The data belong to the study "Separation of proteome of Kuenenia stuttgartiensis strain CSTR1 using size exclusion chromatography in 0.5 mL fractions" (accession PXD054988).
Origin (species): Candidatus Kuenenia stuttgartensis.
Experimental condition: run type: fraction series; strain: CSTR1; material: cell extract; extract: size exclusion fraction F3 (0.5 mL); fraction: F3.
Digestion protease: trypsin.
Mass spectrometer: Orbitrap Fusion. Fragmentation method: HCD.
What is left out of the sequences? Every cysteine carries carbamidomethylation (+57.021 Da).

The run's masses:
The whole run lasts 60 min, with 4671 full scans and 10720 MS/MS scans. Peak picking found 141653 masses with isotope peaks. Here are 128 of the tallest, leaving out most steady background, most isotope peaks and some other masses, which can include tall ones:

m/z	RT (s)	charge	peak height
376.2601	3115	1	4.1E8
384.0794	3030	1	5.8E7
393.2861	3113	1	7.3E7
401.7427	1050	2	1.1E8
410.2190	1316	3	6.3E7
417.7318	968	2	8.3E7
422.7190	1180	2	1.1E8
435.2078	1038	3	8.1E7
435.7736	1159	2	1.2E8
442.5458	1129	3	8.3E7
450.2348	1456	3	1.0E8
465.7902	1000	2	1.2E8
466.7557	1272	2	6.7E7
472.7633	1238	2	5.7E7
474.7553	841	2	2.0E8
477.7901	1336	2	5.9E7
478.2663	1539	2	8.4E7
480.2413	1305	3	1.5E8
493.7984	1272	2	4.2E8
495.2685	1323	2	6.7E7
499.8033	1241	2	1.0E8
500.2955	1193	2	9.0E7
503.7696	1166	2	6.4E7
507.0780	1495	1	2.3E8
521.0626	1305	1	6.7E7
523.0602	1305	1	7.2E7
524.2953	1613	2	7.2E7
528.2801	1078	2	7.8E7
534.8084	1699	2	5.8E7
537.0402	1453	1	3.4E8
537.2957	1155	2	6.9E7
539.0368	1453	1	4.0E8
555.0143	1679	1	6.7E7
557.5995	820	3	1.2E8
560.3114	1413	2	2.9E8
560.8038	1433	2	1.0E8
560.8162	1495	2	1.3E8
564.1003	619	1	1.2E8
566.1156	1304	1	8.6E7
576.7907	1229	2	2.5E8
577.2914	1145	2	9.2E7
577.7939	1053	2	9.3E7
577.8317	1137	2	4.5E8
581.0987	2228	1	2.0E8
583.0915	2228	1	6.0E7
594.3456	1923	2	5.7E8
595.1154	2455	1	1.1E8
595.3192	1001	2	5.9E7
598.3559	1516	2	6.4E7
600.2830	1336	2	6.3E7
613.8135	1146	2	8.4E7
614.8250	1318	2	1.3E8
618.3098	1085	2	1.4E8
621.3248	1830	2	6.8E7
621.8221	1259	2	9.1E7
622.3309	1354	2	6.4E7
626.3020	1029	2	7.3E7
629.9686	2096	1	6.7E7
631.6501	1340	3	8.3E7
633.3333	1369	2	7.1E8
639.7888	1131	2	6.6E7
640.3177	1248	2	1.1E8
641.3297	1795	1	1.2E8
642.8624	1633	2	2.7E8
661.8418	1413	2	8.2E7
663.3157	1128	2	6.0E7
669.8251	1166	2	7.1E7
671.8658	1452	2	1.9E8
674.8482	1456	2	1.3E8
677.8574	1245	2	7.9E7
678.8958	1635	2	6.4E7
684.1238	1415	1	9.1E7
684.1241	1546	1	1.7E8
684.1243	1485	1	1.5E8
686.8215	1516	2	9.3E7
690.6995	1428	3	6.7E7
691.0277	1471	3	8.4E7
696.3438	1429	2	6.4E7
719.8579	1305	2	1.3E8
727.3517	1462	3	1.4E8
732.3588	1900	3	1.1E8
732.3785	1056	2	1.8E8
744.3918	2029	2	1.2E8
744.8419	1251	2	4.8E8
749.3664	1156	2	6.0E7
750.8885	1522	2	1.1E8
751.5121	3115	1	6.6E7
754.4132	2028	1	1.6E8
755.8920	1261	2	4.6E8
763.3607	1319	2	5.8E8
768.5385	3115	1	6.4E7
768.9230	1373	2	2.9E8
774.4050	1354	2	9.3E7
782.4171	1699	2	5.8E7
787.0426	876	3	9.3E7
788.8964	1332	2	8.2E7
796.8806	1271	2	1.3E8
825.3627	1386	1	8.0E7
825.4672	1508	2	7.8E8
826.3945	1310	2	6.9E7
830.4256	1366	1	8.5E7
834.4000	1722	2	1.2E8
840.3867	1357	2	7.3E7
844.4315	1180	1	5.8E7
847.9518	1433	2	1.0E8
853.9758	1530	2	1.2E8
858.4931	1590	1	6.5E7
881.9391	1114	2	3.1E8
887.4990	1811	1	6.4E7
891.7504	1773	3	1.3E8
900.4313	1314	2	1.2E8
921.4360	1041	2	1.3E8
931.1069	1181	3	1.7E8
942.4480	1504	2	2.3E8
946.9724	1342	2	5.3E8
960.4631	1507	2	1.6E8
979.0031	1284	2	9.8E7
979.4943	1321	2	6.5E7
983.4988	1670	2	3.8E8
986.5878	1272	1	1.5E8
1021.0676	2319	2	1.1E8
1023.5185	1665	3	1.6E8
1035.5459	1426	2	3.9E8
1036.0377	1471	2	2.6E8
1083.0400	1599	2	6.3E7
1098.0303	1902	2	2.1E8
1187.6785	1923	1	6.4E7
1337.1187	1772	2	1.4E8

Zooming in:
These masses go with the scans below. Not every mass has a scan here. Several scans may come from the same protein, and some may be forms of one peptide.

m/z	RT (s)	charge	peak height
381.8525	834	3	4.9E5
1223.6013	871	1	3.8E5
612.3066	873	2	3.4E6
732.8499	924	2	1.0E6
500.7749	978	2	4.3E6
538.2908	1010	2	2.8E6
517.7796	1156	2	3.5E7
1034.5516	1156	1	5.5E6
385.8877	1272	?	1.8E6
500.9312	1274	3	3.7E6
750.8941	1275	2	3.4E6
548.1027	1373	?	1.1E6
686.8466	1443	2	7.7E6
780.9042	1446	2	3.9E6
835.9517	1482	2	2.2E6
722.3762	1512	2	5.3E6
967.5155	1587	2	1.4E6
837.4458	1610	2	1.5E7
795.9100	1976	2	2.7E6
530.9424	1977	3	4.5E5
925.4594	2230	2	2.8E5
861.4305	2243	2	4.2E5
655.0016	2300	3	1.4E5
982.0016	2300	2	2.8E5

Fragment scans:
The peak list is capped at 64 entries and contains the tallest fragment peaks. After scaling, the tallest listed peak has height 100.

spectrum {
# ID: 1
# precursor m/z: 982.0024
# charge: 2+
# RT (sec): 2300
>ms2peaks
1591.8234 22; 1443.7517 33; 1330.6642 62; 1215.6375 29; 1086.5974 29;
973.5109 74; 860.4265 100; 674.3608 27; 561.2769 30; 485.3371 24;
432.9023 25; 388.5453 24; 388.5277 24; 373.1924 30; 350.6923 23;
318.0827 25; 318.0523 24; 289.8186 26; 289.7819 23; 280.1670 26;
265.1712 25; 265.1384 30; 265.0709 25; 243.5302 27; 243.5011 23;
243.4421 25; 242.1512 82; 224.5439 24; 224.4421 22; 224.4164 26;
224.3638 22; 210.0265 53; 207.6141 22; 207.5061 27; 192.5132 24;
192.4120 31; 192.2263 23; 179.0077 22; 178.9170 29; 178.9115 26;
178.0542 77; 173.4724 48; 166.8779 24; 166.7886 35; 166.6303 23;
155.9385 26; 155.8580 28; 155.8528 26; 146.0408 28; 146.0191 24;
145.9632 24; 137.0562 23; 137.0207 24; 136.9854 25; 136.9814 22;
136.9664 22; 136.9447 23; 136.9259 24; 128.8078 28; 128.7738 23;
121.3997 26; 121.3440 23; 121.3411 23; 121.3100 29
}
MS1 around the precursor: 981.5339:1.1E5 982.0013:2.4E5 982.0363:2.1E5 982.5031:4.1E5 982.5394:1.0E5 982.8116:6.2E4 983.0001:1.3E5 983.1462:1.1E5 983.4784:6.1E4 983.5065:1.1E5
Fragment assignments: 561.2769 y5, 674.3608 y6 +L, 860.4265 y8 +GE, 973.5109 y9 +I, 1086.5974 y10 +I, 1215.6375 y11 +E, 1330.6642 y12 +D, 1443.7517 y13 +L, 242.1512 b2 +IQ, 373.1924 b3 +M
Putative peptide: IQMFLDEIIGELSQGNR, probability 0.99
From: Integration host factor subunit beta (ihfB, Q1Q201, Kuenenia stuttgartiensis)

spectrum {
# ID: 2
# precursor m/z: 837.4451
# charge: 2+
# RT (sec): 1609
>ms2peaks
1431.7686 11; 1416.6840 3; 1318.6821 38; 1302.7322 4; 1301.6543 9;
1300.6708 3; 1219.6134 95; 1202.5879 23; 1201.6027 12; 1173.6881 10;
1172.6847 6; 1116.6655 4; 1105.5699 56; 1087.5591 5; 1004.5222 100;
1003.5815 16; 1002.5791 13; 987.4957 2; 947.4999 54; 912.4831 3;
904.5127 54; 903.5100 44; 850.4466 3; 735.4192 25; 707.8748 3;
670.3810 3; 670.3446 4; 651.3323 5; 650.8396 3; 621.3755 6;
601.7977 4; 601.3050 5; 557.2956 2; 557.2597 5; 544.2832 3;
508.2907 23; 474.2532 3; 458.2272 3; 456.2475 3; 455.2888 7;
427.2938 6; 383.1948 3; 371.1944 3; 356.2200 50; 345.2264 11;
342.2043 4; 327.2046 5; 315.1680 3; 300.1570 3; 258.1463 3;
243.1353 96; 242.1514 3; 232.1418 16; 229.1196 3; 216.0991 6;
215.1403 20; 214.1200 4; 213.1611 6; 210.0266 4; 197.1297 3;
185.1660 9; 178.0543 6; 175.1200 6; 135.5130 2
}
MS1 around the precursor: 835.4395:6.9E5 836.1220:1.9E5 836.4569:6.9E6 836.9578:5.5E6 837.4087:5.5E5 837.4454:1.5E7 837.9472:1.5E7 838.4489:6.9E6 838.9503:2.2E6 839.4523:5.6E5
Fragment assignments: 175.1200 y1 +R, 232.1418 y2 +G, 345.2264 y3 +L, 508.2907 y4 +Y, 621.3755 y5 +I, 735.4192 y6 +N, 850.4466 y7 +D, 947.4999 y8 +P, 474.2532 y8++, 1004.5222 y9 +G, 1105.5699 y10 +T, 1219.6134 y11 +N, 1318.6821 y12 +V, 1431.7686 y13 +I, 243.1353 b2 +LE, 356.2200 b3 +I, 455.2888 b4 +V, 670.3810 b6 +NT, 987.4957 y9-NH3, 1087.5591 y10-H2O, 544.2832 y10-H2O++, 1201.6027 y11-H2O, 1202.5879 y11-NH3, 601.3050 y11-H2O++, 601.7977 y11-NH3++, 1300.6708 y12-H2O, 1301.6543 y12-NH3, 650.8396 y12-H2O++, 651.3323 y12-NH3++, 707.8748 y13-NH3++, 215.1403 a2, 427.2938 a4, 185.1660 internal-IV-CO, 213.1611 internal-IV, 214.1200 internal-VN, 216.0991 internal-NT, 315.1680 internal-VNT, 327.2046 internal-IVN, 342.2043 internal-EIV, 456.2475 internal-EIVN
Putative peptide: LEIVNTGPDNIYLGR, probability 0.99
From: DUF11 domain-containing protein (KSMBR1_1738, A0A2C9CHK8, Kuenenia stuttgartiensis)

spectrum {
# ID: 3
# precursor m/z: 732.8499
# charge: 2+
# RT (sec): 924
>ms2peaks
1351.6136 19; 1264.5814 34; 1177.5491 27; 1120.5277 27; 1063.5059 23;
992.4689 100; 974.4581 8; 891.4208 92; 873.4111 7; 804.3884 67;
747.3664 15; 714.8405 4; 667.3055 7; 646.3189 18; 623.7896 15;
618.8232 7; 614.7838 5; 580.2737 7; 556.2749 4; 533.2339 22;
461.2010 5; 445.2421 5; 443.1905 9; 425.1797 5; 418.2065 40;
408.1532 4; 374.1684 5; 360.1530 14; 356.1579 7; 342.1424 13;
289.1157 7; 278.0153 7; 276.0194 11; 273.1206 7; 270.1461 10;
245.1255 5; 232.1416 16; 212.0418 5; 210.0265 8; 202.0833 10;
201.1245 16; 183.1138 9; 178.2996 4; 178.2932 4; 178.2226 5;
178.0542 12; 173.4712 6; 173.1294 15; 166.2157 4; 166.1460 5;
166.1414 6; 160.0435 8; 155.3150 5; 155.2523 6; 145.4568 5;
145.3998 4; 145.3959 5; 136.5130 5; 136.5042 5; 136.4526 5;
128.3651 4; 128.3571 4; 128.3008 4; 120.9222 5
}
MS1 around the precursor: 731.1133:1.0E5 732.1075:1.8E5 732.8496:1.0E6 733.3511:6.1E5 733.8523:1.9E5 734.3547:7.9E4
Fragment assignments: 232.1416 y2 +GR, 418.2065 y4 +GE, 533.2339 y5 +D, 646.3189 y6 +I, 747.3664 y7 +T, 804.3884 y8 +G, 891.4208 y9 +S, 992.4689 y10 +T, 1063.5059 y11 +A, 1120.5277 y12 +G, 1177.5491 y13 +G, 1264.5814 y14 +S, 1351.6136 y15 +S, 201.1245 b2 +IS, 873.4111 y9-H2O, 974.4581 y10-H2O, 580.2737 y13-H2O++, 623.7896 y14-H2O++, 667.3055 y15-H2O++, 183.1138 b2-H2O, 270.1461 b3-H2O, 556.2749 b7-H2O, 173.1294 a2, 202.0833 internal-SGG, 273.1206 internal-SGGA, 289.1157 internal-SSGG
Putative peptide: ISSGGATSGTIDGEGR, probability 0.99
From: DUF11 domain-containing protein (KSMBR1_1738, A0A2C9CHK8, Kuenenia stuttgartiensis)

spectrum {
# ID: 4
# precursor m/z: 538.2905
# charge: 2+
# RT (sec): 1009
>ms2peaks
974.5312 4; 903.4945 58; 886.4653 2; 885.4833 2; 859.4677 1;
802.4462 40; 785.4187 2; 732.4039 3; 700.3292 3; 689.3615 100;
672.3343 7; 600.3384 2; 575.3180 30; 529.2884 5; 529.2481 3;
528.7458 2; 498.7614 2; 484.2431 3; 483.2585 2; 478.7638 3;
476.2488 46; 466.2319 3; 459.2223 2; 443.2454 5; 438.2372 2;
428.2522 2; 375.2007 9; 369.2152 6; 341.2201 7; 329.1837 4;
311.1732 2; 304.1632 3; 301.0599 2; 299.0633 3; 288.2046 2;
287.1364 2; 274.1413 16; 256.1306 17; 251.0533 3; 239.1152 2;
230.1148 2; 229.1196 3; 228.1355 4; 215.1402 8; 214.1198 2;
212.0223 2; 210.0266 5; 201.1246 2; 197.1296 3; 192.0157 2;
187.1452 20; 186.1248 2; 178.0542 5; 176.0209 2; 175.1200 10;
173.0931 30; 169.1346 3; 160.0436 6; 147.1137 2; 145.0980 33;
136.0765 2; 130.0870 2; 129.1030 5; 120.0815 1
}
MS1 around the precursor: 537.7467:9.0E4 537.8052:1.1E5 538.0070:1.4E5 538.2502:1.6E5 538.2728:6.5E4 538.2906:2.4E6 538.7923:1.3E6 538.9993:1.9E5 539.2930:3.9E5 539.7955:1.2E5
Fragment assignments: 175.1200 y1 +R, 304.1632 y2 +E, 375.2007 y3 +A, 476.2488 y4 +T, 575.3180 y5 +V, 689.3615 y6 +N, 802.4462 y7 +L, 903.4945 y8 +T, 974.5312 y9 +A, 173.0931 b2 +TA, 274.1413 b3 +T, 600.3384 b6 +LNV, 287.1364 y2-NH3, 459.2223 y4-NH3, 672.3343 y6-NH3, 785.4187 y7-NH3, 885.4833 y8-H2O, 886.4653 y8-NH3, 443.2454 y8-H2O++, 478.7638 y9-H2O++, 256.1306 b3-H2O, 369.2152 b4-H2O, 483.2585 b5-H2O, 484.2431 b5-NH3, 145.0980 a2, 529.2884 prec-H2O++, 186.1248 internal-NV-CO, 187.1452 internal-TL-CO, 197.1296 internal-TL-H2O, 201.1246 internal-VT, 214.1198 internal-NV, 215.1402 internal-TL, 228.1355 internal-LN, 311.1732 internal-TLN-H2O, 329.1837 internal-TLN, 428.2522 internal-TLNV
Putative peptide: TATLNVTAER, probability 0.99
From: DUF11 domain-containing protein (KSMBR1_1738, A0A2C9CHK8, Kuenenia stuttgartiensis)

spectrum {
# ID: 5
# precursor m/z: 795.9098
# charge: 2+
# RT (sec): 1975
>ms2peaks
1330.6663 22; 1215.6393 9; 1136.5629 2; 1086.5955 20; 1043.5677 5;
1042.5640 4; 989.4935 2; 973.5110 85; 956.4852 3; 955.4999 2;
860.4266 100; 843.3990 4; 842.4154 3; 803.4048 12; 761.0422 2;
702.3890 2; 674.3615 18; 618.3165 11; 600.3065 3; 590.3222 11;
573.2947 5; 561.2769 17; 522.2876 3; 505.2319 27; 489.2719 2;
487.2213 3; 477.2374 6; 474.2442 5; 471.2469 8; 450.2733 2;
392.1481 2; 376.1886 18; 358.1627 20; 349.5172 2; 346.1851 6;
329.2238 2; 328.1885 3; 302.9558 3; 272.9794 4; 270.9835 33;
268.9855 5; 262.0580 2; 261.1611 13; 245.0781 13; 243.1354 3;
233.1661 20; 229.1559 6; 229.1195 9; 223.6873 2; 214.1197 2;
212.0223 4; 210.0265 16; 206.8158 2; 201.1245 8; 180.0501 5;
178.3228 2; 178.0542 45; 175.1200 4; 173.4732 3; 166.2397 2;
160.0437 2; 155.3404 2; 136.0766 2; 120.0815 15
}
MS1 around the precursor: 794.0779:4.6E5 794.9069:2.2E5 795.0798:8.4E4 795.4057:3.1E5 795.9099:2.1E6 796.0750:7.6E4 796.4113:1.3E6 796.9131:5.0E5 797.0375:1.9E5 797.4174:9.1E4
Against scan 1, this peptide measures about 372.19 Da lighter. Shared peaks include that scan's y5, y6, y8, y9, y10, y11 and y12.
Fragment assignments: 175.1200 y1 +R, 346.1851 y3 +GN, 474.2442 y4 +Q, 561.2769 y5 +S, 674.3615 y6 +L, 803.4048 y7 +E, 860.4266 y8 +G, 973.5110 y9 +I, 1086.5955 y10 +I, 1215.6393 y11 +E, 1330.6663 y12 +D, 261.1611 b2 +FL, 376.1886 b3 +D, 505.2319 b4 +E, 618.3165 b5 +I, 842.4154 y8-H2O, 843.3990 y8-NH3, 955.4999 y9-H2O, 956.4852 y9-NH3, 487.2213 b4-H2O, 600.3065 b5-H2O, 233.1661 a2, 477.2374 a4, 590.3222 a5, 201.1245 internal-LS, 229.1195 internal-LD, 243.1354 internal-EI, 245.0781 internal-DE, 358.1627 internal-LDE, 471.2469 internal-LDEI, 120.0815 immonium F
Putative peptide: FLDEIIGELSQGNR, probability 0.99
From: Integration host factor subunit beta (ihfB, Q1Q201, Kuenenia stuttgartiensis)

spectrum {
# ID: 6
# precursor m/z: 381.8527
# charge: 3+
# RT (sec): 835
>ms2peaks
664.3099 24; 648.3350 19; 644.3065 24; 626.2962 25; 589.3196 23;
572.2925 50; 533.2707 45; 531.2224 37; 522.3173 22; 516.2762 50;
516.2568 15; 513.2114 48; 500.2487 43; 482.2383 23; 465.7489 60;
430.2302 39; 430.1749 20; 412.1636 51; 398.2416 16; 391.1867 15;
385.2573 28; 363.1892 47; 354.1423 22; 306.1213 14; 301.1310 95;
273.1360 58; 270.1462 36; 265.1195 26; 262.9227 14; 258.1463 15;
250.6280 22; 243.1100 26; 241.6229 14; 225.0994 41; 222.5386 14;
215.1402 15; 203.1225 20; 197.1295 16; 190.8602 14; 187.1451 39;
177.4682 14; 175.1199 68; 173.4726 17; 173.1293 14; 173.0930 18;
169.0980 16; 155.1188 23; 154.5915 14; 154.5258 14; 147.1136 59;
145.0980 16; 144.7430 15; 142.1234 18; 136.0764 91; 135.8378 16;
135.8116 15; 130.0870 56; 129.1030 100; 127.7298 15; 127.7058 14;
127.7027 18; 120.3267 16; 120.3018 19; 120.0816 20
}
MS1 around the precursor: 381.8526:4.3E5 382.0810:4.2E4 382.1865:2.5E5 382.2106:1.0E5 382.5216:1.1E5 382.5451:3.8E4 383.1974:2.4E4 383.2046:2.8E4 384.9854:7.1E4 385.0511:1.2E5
Fragment assignments: 147.1136 y1 +K, 363.1892 y3 +SE, 500.2487 y4 +H, 250.6280 y4++, 301.1310 b2 +HY, 430.1749 b3 +E, 531.2224 b4 +T, 644.3065 b5 +I, 391.1867 b6++ +H, 129.1030 y1-H2O, 130.0870 y1-NH3, 258.1463 y2-H2O, 173.0930 y3-H2O++, 482.2383 y4-H2O, 241.6229 y4-H2O++, 412.1636 b3-H2O, 513.2114 b4-H2O, 626.2962 b5-H2O, 273.1360 a2, 354.1423 internal-HSE, 136.0764 immonium Y
Putative peptide: HYETIHSEK, probability 0.99
From: DUF11 domain-containing protein (KSMBR1_1738, A0A2C9CHK8, Kuenenia stuttgartiensis)

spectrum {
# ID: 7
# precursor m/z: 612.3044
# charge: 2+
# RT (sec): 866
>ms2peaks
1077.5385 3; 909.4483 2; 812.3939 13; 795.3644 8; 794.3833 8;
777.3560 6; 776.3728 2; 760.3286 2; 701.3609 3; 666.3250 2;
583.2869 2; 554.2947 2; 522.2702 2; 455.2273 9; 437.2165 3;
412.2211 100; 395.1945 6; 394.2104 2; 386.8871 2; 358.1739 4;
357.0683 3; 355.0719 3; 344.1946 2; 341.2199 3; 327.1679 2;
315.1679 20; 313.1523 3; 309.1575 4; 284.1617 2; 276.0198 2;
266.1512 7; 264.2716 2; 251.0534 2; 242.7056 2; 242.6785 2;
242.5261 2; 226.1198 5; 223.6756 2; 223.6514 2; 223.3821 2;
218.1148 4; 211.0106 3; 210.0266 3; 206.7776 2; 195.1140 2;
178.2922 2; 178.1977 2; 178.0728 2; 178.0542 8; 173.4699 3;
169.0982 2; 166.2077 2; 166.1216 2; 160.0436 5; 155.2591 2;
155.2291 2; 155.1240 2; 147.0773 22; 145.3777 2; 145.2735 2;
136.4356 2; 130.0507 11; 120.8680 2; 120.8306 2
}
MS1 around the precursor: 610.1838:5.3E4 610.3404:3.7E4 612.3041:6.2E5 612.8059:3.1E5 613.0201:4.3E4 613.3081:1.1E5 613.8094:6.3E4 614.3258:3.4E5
Fragment assignments: 147.0773 y1 +Q, 218.1148 y2 +A, 315.1679 y3 +P, 412.2211 y4 +P, 358.1739 b4, 455.2273 b5 +P, 583.2869 b6 +Q, 812.3939 b8 +TQ, 909.4483 b9 +P, 1077.5385 b11 +PA, 130.0507 y1-NH3, 394.2104 y4-H2O, 395.1945 y4-NH3, 437.2165 b5-H2O, 666.3250 b7-H2O, 794.3833 b8-H2O, 795.3644 b8-NH3, 169.0982 internal-PA, 195.1140 internal-PP, 226.1198 internal-PQ, 266.1512 internal-PPA, 309.1575 internal-PQT-H2O, 313.1523 internal-SPQ, 327.1679 internal-PQT
Putative peptide: VGNSPQTQPPAQ, probability 0.99
From: Integration host factor subunit beta (ihfB, Q1Q201, Kuenenia stuttgartiensis)

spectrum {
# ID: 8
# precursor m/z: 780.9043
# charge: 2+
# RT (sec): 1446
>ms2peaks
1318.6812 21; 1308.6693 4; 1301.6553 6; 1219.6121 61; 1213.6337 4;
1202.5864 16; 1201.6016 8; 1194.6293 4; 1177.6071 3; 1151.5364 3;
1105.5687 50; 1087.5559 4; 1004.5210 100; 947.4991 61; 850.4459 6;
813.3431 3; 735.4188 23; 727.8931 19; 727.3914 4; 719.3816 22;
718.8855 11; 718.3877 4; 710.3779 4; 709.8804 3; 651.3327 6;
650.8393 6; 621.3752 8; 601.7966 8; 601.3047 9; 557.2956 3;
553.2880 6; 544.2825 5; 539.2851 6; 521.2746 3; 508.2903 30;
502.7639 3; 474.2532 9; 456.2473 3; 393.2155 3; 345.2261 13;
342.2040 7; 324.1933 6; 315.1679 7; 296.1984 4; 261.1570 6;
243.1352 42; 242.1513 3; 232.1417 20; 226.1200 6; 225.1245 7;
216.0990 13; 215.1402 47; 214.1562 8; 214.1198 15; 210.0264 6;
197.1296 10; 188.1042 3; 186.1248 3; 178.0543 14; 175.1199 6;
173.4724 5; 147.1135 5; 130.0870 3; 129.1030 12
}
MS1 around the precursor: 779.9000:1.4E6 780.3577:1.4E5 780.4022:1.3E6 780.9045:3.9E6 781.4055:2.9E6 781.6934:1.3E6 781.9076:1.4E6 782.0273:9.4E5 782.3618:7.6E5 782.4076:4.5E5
Against scan 2, this peptide measures about 113.08 Da lighter. The peaks in common include scan 2's y6, y7, y8, y8++, y9, y10, y11 and y12. Moved by the same mass: scan 2's b3 to 243.1352 (b2 here), b4 to 342.2040 (b3 here), b6 to 557.2956 (b5 here).
Fragment assignments: 175.1199 y1 +R, 232.1417 y2 +G, 345.2261 y3 +L, 508.2903 y4 +Y, 621.3752 y5 +I, 735.4188 y6 +N, 850.4459 y7 +D, 947.4991 y8 +P, 474.2532 y8++, 1004.5210 y9 +G, 502.7639 y9++, 1105.5687 y10 +T, 553.2880 y10++, 1219.6121 y11 +N, 1318.6812 y12 +V, 243.1352 b2 +EI, 342.2040 b3 +V, 456.2473 b4 +N, 557.2956 b5 +T, 718.3877 y6-NH3, 1087.5559 y10-H2O, 544.2825 y10-H2O++, 1201.6016 y11-H2O, 1202.5864 y11-NH3, 601.3047 y11-H2O++, 601.7966 y11-NH3++, 1301.6553 y12-NH3, 650.8393 y12-H2O++, 651.3327 y12-NH3++, 225.1245 b2-H2O, 324.1933 b3-H2O, 539.2851 b5-H2O, 215.1402 a2, 186.1248 internal-VN-CO, 188.1042 internal-NT-CO, 214.1198 internal-VN, 216.0990 internal-NT, 315.1679 internal-VNT
Putative peptide: EIVNTGPDNIYLGR, probability 0.99
From: DUF11 domain-containing protein (KSMBR1_1738, A0A2C9CHK8, Kuenenia stuttgartiensis)

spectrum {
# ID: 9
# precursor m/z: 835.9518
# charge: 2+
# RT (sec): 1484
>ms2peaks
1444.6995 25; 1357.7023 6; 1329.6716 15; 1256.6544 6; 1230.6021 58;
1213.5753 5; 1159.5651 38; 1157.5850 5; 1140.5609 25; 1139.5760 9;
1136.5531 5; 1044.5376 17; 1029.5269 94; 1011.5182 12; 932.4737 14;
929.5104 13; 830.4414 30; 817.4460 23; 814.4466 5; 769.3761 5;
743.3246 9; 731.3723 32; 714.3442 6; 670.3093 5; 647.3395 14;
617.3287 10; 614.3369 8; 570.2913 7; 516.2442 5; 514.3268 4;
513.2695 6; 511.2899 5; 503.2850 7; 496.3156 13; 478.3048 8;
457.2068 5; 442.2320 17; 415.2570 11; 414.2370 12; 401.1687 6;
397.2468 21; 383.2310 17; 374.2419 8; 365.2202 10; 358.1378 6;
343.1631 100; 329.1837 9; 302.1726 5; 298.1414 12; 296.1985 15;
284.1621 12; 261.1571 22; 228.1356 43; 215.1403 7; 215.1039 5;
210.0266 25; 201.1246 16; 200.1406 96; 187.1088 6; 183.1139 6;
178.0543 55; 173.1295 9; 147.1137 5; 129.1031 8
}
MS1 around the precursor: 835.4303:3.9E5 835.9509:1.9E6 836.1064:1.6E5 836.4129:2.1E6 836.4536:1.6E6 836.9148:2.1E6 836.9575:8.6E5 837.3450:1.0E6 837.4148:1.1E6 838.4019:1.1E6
Fragment assignments: 147.1137 y1 +K, 261.1571 y2 +N, 647.3395 y6, 817.4460 y8 +GI, 932.4737 y9 +N(deam), 1029.5269 y10 +P, 1157.5850 y11 +Q, 1256.6544 y12 +V, 1357.7023 y13 +T, 201.1246 b2 +LS, 415.2570 b4 +IT, 514.3268 b5 +V, 129.1031 y1-H2O, 1011.5182 y10-H2O, 1139.5760 y11-H2O, 1140.5609 y11-NH3, 570.2913 y11-H2O++, 183.1139 b2-H2O, 296.1985 b3-H2O, 397.2468 b4-H2O, 496.3156 b5-H2O, 173.1295 a2, 228.1356 internal-GIG, 284.1621 internal-SIT-H2O, 302.1726 internal-SIT, 329.1837 internal-TVQ, 343.1631 internal-VEN
Putative peptide: LSITVQPN(deam)GIGTVENK, probability 0.99
From: DUF11 domain-containing protein (KSMBR1_1738, A0A2C9CHK8, Kuenenia stuttgartiensis)

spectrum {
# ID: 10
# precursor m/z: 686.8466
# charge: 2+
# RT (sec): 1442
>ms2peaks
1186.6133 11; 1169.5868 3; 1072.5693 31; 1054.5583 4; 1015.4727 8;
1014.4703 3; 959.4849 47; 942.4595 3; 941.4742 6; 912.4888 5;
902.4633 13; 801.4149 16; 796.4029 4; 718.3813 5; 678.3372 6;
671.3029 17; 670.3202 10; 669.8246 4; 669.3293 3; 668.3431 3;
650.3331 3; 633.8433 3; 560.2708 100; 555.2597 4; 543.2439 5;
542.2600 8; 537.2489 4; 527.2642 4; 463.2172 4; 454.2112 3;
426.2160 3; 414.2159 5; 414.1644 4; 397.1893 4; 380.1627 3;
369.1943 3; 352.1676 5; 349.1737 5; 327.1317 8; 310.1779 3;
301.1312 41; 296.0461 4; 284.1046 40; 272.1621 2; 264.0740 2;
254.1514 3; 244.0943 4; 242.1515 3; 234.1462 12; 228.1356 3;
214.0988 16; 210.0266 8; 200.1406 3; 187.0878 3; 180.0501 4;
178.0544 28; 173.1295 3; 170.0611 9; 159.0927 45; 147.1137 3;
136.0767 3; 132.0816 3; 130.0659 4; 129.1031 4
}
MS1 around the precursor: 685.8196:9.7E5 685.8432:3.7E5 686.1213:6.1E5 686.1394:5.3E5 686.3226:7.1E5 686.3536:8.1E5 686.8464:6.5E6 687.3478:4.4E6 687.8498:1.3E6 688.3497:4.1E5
Fragment assignments: 147.1137 y1 +K, 234.1462 y2 +S, 349.1737 y3 +D, 463.2172 y4 +N, 560.2708 y5 +P, 801.4149 y7 +LQ, 902.4633 y8 +T, 959.4849 y9 +G, 1072.5693 y10 +L, 1186.6133 y11 +N, 301.1312 b2 +WN, 414.2159 b3 +L, 129.1031 y1-H2O, 542.2600 y5-H2O, 543.2439 y5-NH3, 670.3202 y6-H2O, 671.3029 y6-NH3, 941.4742 y9-H2O, 942.4595 y9-NH3, 1054.5583 y10-H2O, 1169.5868 y11-NH3, 284.1046 b2-NH3, 397.1893 b3-NH3, 454.2112 b4-NH3, 555.2597 b5-NH3, 668.3431 b6-NH3, 796.4029 b7-NH3, 678.3372 prec-NH3++, 200.1406 internal-NL-CO, 228.1356 internal-NL, 242.1515 internal-LQ, 254.1514 internal-LGT-H2O, 272.1621 internal-LGT, 327.1317 internal-PND, 414.1644 internal-PNDS, 159.0927 immonium W
Putative peptide: WNLGTLQPNDSK, probability 0.99
From: DUF11 domain-containing protein (KSMBR1_1738, A0A2C9CHK8, Kuenenia stuttgartiensis)

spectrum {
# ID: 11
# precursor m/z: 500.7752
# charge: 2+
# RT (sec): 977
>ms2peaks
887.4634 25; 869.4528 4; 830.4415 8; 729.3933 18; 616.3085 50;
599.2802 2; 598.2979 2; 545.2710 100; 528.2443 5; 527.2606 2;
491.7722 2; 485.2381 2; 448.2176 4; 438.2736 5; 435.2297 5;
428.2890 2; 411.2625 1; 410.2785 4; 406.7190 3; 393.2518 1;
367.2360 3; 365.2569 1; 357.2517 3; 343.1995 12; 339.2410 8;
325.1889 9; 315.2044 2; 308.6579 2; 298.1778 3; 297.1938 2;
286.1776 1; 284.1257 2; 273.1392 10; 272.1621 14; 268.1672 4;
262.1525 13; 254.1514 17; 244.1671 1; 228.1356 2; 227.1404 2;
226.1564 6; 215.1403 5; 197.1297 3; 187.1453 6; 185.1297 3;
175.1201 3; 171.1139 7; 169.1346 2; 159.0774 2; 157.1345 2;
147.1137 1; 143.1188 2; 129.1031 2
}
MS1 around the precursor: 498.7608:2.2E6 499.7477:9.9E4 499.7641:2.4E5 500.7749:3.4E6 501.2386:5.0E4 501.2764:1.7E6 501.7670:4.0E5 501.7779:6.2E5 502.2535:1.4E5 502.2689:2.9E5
Fragment assignments: 175.1201 y1 +R, 262.1525 y2 +S, 448.2176 y4 +GE, 545.2710 y5 +P, 273.1392 y5++, 616.3085 y6 +A, 308.6579 y6++, 729.3933 y7 +L, 830.4415 y8 +T, 887.4634 y9 +G, 171.1139 b2 +IG, 272.1621 b3 +T, 527.2606 y5-H2O, 528.2443 y5-NH3, 598.2979 y6-H2O, 599.2802 y6-NH3, 406.7190 y8-H2O++, 869.4528 y9-H2O, 435.2297 y9-H2O++, 254.1514 b3-H2O, 367.2360 b4-H2O, 438.2736 b5-H2O, 143.1188 a2, 244.1671 a3, 491.7722 prec-H2O++, 157.1345 internal-LA-CO, 159.0774 internal-GT, 185.1297 internal-LA, 187.1453 internal-TL-CO, 197.1297 internal-TL-H2O, 215.1403 internal-TL, 268.1672 internal-TLA-H2O, 284.1257 internal-PGE, 286.1776 internal-TLA, 343.1995 internal-GTLA
Putative peptide: IGTLAPGESR, probability 0.99
From: DUF11 domain-containing protein (KSMBR1_1738, A0A2C9CHK8, Kuenenia stuttgartiensis)

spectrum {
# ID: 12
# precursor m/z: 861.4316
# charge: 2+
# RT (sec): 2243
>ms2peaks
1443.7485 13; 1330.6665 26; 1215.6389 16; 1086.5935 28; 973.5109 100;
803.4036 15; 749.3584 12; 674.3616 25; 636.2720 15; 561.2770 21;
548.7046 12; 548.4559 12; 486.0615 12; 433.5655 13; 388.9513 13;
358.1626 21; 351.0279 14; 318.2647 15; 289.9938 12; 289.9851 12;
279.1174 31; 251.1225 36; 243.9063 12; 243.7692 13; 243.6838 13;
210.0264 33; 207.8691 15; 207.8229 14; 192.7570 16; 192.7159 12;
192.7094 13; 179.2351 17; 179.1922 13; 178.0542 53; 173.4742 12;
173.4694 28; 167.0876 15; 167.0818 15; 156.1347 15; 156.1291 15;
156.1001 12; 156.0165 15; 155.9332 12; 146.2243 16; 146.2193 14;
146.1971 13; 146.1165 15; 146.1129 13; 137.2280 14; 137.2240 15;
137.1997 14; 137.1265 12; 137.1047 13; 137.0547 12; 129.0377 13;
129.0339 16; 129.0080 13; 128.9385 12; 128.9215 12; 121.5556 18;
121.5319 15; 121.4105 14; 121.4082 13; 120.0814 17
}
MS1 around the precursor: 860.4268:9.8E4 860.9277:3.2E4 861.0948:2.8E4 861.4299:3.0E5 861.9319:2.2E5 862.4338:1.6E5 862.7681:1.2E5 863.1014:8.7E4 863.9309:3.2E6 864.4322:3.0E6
Against scan 5, this peptide measures about 131.04 Da heavier. Recurring here: scan 5's y5, y6, y7, y9, y10, y11 and y12. Moved by the same mass: scan 5's b4 to 636.2720 (b5 here), b5 to 749.3584 (b6 here).
Fragment assignments: 561.2770 y5, 674.3616 y6 +L, 803.4036 y7 +E, 973.5109 y9 +IG, 1086.5935 y10 +I, 1215.6389 y11 +E, 1330.6665 y12 +D, 1443.7485 y13 +L, 279.1174 b2 +MF, 636.2720 b5 +LDE, 749.3584 b6 +I, 251.1225 a2, 358.1626 internal-LDE, 120.0814 immonium F
Putative peptide: MFLDEIIGELSQGNR, probability 0.99
From: Integration host factor subunit beta (ihfB, Q1Q201, Kuenenia stuttgartiensis)

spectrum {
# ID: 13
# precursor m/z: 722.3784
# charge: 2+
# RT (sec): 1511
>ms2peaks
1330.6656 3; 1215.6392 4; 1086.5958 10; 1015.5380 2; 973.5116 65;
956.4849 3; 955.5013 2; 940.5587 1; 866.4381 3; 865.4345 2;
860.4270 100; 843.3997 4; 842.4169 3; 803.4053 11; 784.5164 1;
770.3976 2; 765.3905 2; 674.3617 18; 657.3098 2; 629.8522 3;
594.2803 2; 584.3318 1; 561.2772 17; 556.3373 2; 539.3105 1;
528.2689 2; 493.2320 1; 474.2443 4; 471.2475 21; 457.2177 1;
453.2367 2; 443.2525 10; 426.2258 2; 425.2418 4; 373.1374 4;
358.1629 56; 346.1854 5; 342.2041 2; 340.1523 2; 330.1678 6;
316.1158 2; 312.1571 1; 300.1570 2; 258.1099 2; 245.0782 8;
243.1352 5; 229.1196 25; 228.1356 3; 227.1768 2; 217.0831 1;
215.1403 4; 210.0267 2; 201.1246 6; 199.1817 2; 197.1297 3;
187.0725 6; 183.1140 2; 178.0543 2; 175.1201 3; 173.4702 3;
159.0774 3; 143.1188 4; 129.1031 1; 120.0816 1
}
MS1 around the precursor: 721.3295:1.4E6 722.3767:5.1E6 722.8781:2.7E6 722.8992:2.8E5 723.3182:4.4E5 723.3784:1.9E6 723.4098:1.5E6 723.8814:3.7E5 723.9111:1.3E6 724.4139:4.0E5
Compared with scan 5, this peptide measures about 147.06 Da lighter. Shared peaks include scan 5's y5, y6, y7, y8, y9, y10, y11 and y12. Moved by the same mass: that scan's b3 to 229.1196 (b2 here), b4 to 358.1629 (b3 here), b5 to 471.2475 (b4 here).
Fragment assignments: 175.1201 y1 +R, 346.1854 y3 +GN, 474.2443 y4 +Q, 561.2772 y5 +S, 674.3617 y6 +L, 803.4053 y7 +E, 860.4270 y8 +G, 973.5116 y9 +I, 1086.5958 y10 +I, 1215.6392 y11 +E, 1330.6656 y12 +D, 229.1196 b2 +LD, 358.1629 b3 +E, 471.2475 b4 +I, 584.3318 b5 +I, 770.3976 b7 +GE, 457.2177 y4-NH3, 842.4169 y8-H2O, 843.3997 y8-NH3, 955.5013 y9-H2O, 956.4849 y9-NH3, 340.1523 b3-H2O, 453.2367 b4-H2O, 201.1246 a2, 330.1678 a3, 443.2525 a4, 556.3373 a5, 159.0774 internal-GE-CO, 187.0725 internal-GE, 199.1817 internal-II-CO, 215.1403 internal-EI-CO, 217.0831 internal-DE-CO, 227.1768 internal-II, 243.1352 internal-EI, 245.0782 internal-DE, 300.1570 internal-IGE
Putative peptide: LDEIIGELSQGNR, probability 0.99
From: Integration host factor subunit beta (ihfB, Q1Q201, Kuenenia stuttgartiensis)

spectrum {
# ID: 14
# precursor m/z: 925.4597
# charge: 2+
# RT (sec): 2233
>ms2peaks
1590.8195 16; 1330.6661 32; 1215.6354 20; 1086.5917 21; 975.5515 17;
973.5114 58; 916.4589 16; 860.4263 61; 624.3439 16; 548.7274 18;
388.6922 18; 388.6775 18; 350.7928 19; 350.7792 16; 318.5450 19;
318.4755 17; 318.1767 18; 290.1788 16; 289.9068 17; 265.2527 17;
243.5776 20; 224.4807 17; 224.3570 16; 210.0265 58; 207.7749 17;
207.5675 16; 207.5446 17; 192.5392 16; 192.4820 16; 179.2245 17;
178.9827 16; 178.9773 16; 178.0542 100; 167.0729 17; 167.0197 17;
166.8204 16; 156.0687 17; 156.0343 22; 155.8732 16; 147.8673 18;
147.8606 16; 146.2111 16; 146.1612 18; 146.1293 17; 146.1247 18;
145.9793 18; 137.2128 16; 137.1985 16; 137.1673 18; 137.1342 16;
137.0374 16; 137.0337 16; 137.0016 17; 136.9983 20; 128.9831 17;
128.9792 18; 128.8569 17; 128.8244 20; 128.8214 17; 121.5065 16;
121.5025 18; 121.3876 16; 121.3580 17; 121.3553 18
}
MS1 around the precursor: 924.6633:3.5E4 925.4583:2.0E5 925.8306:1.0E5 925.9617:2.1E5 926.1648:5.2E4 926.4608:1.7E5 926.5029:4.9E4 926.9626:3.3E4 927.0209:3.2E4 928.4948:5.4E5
Relative to scan 1, the neutral mass is about 113.09 Da lighter. Recurring here: scan 1's y8, y9, y10, y11 and y12.
Fragment assignments: 860.4263 y8, 973.5114 y9 +I, 1086.5917 y10 +I, 1215.6354 y11 +E, 1330.6661 y12 +D, 1590.8195 y14 +FL, 916.4589 prec-H2O++
Putative peptide: QMFLDEIIGELSQGNR, probability 0.90
From: Integration host factor subunit beta (ihfB, Q1Q201, Kuenenia stuttgartiensis)

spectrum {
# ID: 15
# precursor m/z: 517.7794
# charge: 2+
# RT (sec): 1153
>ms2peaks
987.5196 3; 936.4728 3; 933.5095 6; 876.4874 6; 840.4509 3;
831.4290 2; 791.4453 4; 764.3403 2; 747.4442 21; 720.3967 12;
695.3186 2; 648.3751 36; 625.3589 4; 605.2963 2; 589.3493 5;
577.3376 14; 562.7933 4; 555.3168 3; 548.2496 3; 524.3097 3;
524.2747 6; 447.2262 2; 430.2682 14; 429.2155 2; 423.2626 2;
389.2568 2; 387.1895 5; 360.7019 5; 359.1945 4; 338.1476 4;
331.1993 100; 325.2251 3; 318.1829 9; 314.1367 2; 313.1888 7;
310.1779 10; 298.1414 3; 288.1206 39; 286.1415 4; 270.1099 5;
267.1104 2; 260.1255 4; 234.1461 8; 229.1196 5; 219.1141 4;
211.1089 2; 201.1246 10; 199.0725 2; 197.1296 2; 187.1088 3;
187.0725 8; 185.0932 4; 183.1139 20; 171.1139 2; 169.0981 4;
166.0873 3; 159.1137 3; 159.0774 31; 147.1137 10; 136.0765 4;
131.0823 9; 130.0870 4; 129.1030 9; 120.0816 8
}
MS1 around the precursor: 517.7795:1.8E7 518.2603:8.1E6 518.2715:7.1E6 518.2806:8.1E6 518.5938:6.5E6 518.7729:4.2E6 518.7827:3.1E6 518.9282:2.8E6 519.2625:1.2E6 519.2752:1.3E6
Fragment assignments: 147.1137 y1 +K, 234.1461 y2 +S, 331.1993 y3 +P, 430.2682 y4 +V, 577.3376 y5 +F, 648.3751 y6 +A, 747.4442 y7 +V, 876.4874 y8 +E, 933.5095 y9 +G, 159.0774 b2 +TG, 288.1206 b3 +E, 387.1895 b4 +V, 605.2963 b6 +AF, 129.1030 y1-H2O, 130.0870 y1-NH3, 313.1888 y3-H2O, 270.1099 b3-H2O, 131.0823 a2, 260.1255 a3, 359.1945 a4, 171.1139 internal-VA, 185.0932 internal-PS, 187.0725 internal-GE, 197.1296 internal-VP, 201.1246 internal-EV-CO, 211.1089 internal-EV-H2O, 219.1141 internal-AF, 229.1196 internal-EV, 286.1415 internal-GEV, 318.1829 internal-VAF, 447.2262 internal-EVAF, 120.0816 immonium F
Putative peptide: TGEVAFVPSK, probability 0.99
From: Integration host factor subunit beta (ihfB, Q1Q201, Kuenenia stuttgartiensis)

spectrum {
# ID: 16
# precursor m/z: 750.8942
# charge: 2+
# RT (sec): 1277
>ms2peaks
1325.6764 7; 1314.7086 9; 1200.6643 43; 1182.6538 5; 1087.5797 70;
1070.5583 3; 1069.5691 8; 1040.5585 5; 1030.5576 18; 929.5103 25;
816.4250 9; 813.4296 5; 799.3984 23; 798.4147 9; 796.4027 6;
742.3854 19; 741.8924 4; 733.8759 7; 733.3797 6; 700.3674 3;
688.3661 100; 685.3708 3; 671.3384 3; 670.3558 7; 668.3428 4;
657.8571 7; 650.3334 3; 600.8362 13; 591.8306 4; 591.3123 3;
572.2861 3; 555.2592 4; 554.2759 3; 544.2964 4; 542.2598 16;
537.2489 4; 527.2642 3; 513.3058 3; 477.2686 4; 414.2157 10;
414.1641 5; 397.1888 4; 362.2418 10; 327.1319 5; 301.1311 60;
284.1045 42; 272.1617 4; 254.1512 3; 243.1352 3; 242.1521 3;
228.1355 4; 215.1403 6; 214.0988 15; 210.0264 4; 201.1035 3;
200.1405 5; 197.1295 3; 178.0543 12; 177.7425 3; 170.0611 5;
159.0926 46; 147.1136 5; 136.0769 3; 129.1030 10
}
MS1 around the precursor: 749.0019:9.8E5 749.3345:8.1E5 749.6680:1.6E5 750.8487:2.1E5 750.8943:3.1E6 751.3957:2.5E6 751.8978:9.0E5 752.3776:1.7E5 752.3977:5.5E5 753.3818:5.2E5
Against scan 10, the neutral mass is about 128.10 Da heavier. The peaks in common include that scan's b2, b3 and y1. Moved by the same mass: scan 10's y2 to 362.2418 (y3 here), y3 to 477.2686 (y4 here), y4 to 591.3123 (y5 here), y5 to 688.3661 (y6 here), y7 to 929.5103 (y8 here).
Fragment assignments: 147.1136 y1 +K, 362.2418 y3 +SK, 477.2686 y4 +D, 591.3123 y5 +N, 688.3661 y6 +P, 816.4250 y7 +Q, 929.5103 y8 +L, 1030.5576 y9 +T, 1087.5797 y10 +G, 544.2964 y10++, 1200.6643 y11 +L, 600.8362 y11++, 1314.7086 y12 +N, 657.8571 y12++, 301.1311 b2 +WN, 414.2157 b3 +L, 572.2861 b5 +GT, 685.3708 b6 +L, 813.4296 b7 +Q, 129.1030 y1-H2O, 670.3558 y6-H2O, 671.3384 y6-NH3, 798.4147 y7-H2O, 799.3984 y7-NH3, 1069.5691 y10-H2O, 1070.5583 y10-NH3, 1182.6538 y11-H2O, 591.8306 y11-H2O++, 284.1045 b2-NH3, 397.1888 b3-NH3, 554.2759 b5-H2O, 555.2592 b5-NH3, 668.3428 b6-NH3, 796.4027 b7-NH3, 741.8924 prec-H2O++, 742.3854 prec-NH3++, 197.1295 internal-TL-H2O, 200.1405 internal-NL-CO, 215.1403 internal-TL, 228.1355 internal-NL, 242.1521 internal-LQ, 254.1512 internal-LGT-H2O, 272.1617 internal-LGT, 327.1319 internal-PND, 414.1641 internal-PNDS, 542.2598 internal-PNDSK, 159.0926 immonium W
Putative peptide: WNLGTLQPNDSKK, probability 0.99
From: DUF11 domain-containing protein (KSMBR1_1738, A0A2C9CHK8, Kuenenia stuttgartiensis)

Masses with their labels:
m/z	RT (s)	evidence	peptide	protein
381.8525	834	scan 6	HYETIHSEK	DUF11 domain-containing protein (A0A2C9CHK8)
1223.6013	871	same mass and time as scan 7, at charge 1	VGNSPQTQPPAQ	ihfB
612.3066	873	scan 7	VGNSPQTQPPAQ	ihfB
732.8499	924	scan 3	ISSGGATSGTIDGEGR	DUF11 domain-containing protein (A0A2C9CHK8)
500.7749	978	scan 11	IGTLAPGESR	DUF11 domain-containing protein (A0A2C9CHK8)
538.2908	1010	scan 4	TATLNVTAER	DUF11 domain-containing protein (A0A2C9CHK8)
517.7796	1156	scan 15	TGEVAFVPSK	ihfB
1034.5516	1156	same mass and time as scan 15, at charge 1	TGEVAFVPSK	ihfB
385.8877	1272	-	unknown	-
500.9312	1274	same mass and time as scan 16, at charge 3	WNLGTLQPNDSKK	DUF11 domain-containing protein (A0A2C9CHK8)
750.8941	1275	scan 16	WNLGTLQPNDSKK	DUF11 domain-containing protein (A0A2C9CHK8)
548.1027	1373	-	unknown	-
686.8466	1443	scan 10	WNLGTLQPNDSK	DUF11 domain-containing protein (A0A2C9CHK8)
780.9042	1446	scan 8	EIVNTGPDNIYLGR	DUF11 domain-containing protein (A0A2C9CHK8)
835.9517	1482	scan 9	LSITVQPN(deam)GIGTVENK	DUF11 domain-containing protein (A0A2C9CHK8)
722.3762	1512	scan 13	LDEIIGELSQGNR	ihfB
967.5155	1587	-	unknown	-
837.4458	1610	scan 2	LEIVNTGPDNIYLGR	DUF11 domain-containing protein (A0A2C9CHK8)
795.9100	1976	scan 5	FLDEIIGELSQGNR	ihfB
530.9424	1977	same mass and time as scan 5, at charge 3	FLDEIIGELSQGNR	ihfB
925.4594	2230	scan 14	QMFLDEIIGELSQGNR	ihfB
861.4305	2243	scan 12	MFLDEIIGELSQGNR	ihfB
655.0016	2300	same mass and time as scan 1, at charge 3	IQMFLDEIIGELSQGNR	ihfB
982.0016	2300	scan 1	IQMFLDEIIGELSQGNR	ihfB

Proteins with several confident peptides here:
- Scans 1, 5, 7, 12, 13, 14 and 15: 7 peptides of Integration host factor subunit beta (ihfB, Q1Q201, Kuenenia stuttgartiensis). These scans cover residues 28-44, 68-77 and 92-103 of its 103 residues.
- Scans 2, 3, 4, 6, 8, 9, 10, 11 and 16: 9 peptides of DUF11 domain-containing protein (KSMBR1_1738, A0A2C9CHK8, Kuenenia stuttgartiensis). These scans cover residues 54-62, 267-286, 318-332, 379-407 and 479-494 of its 549 residues.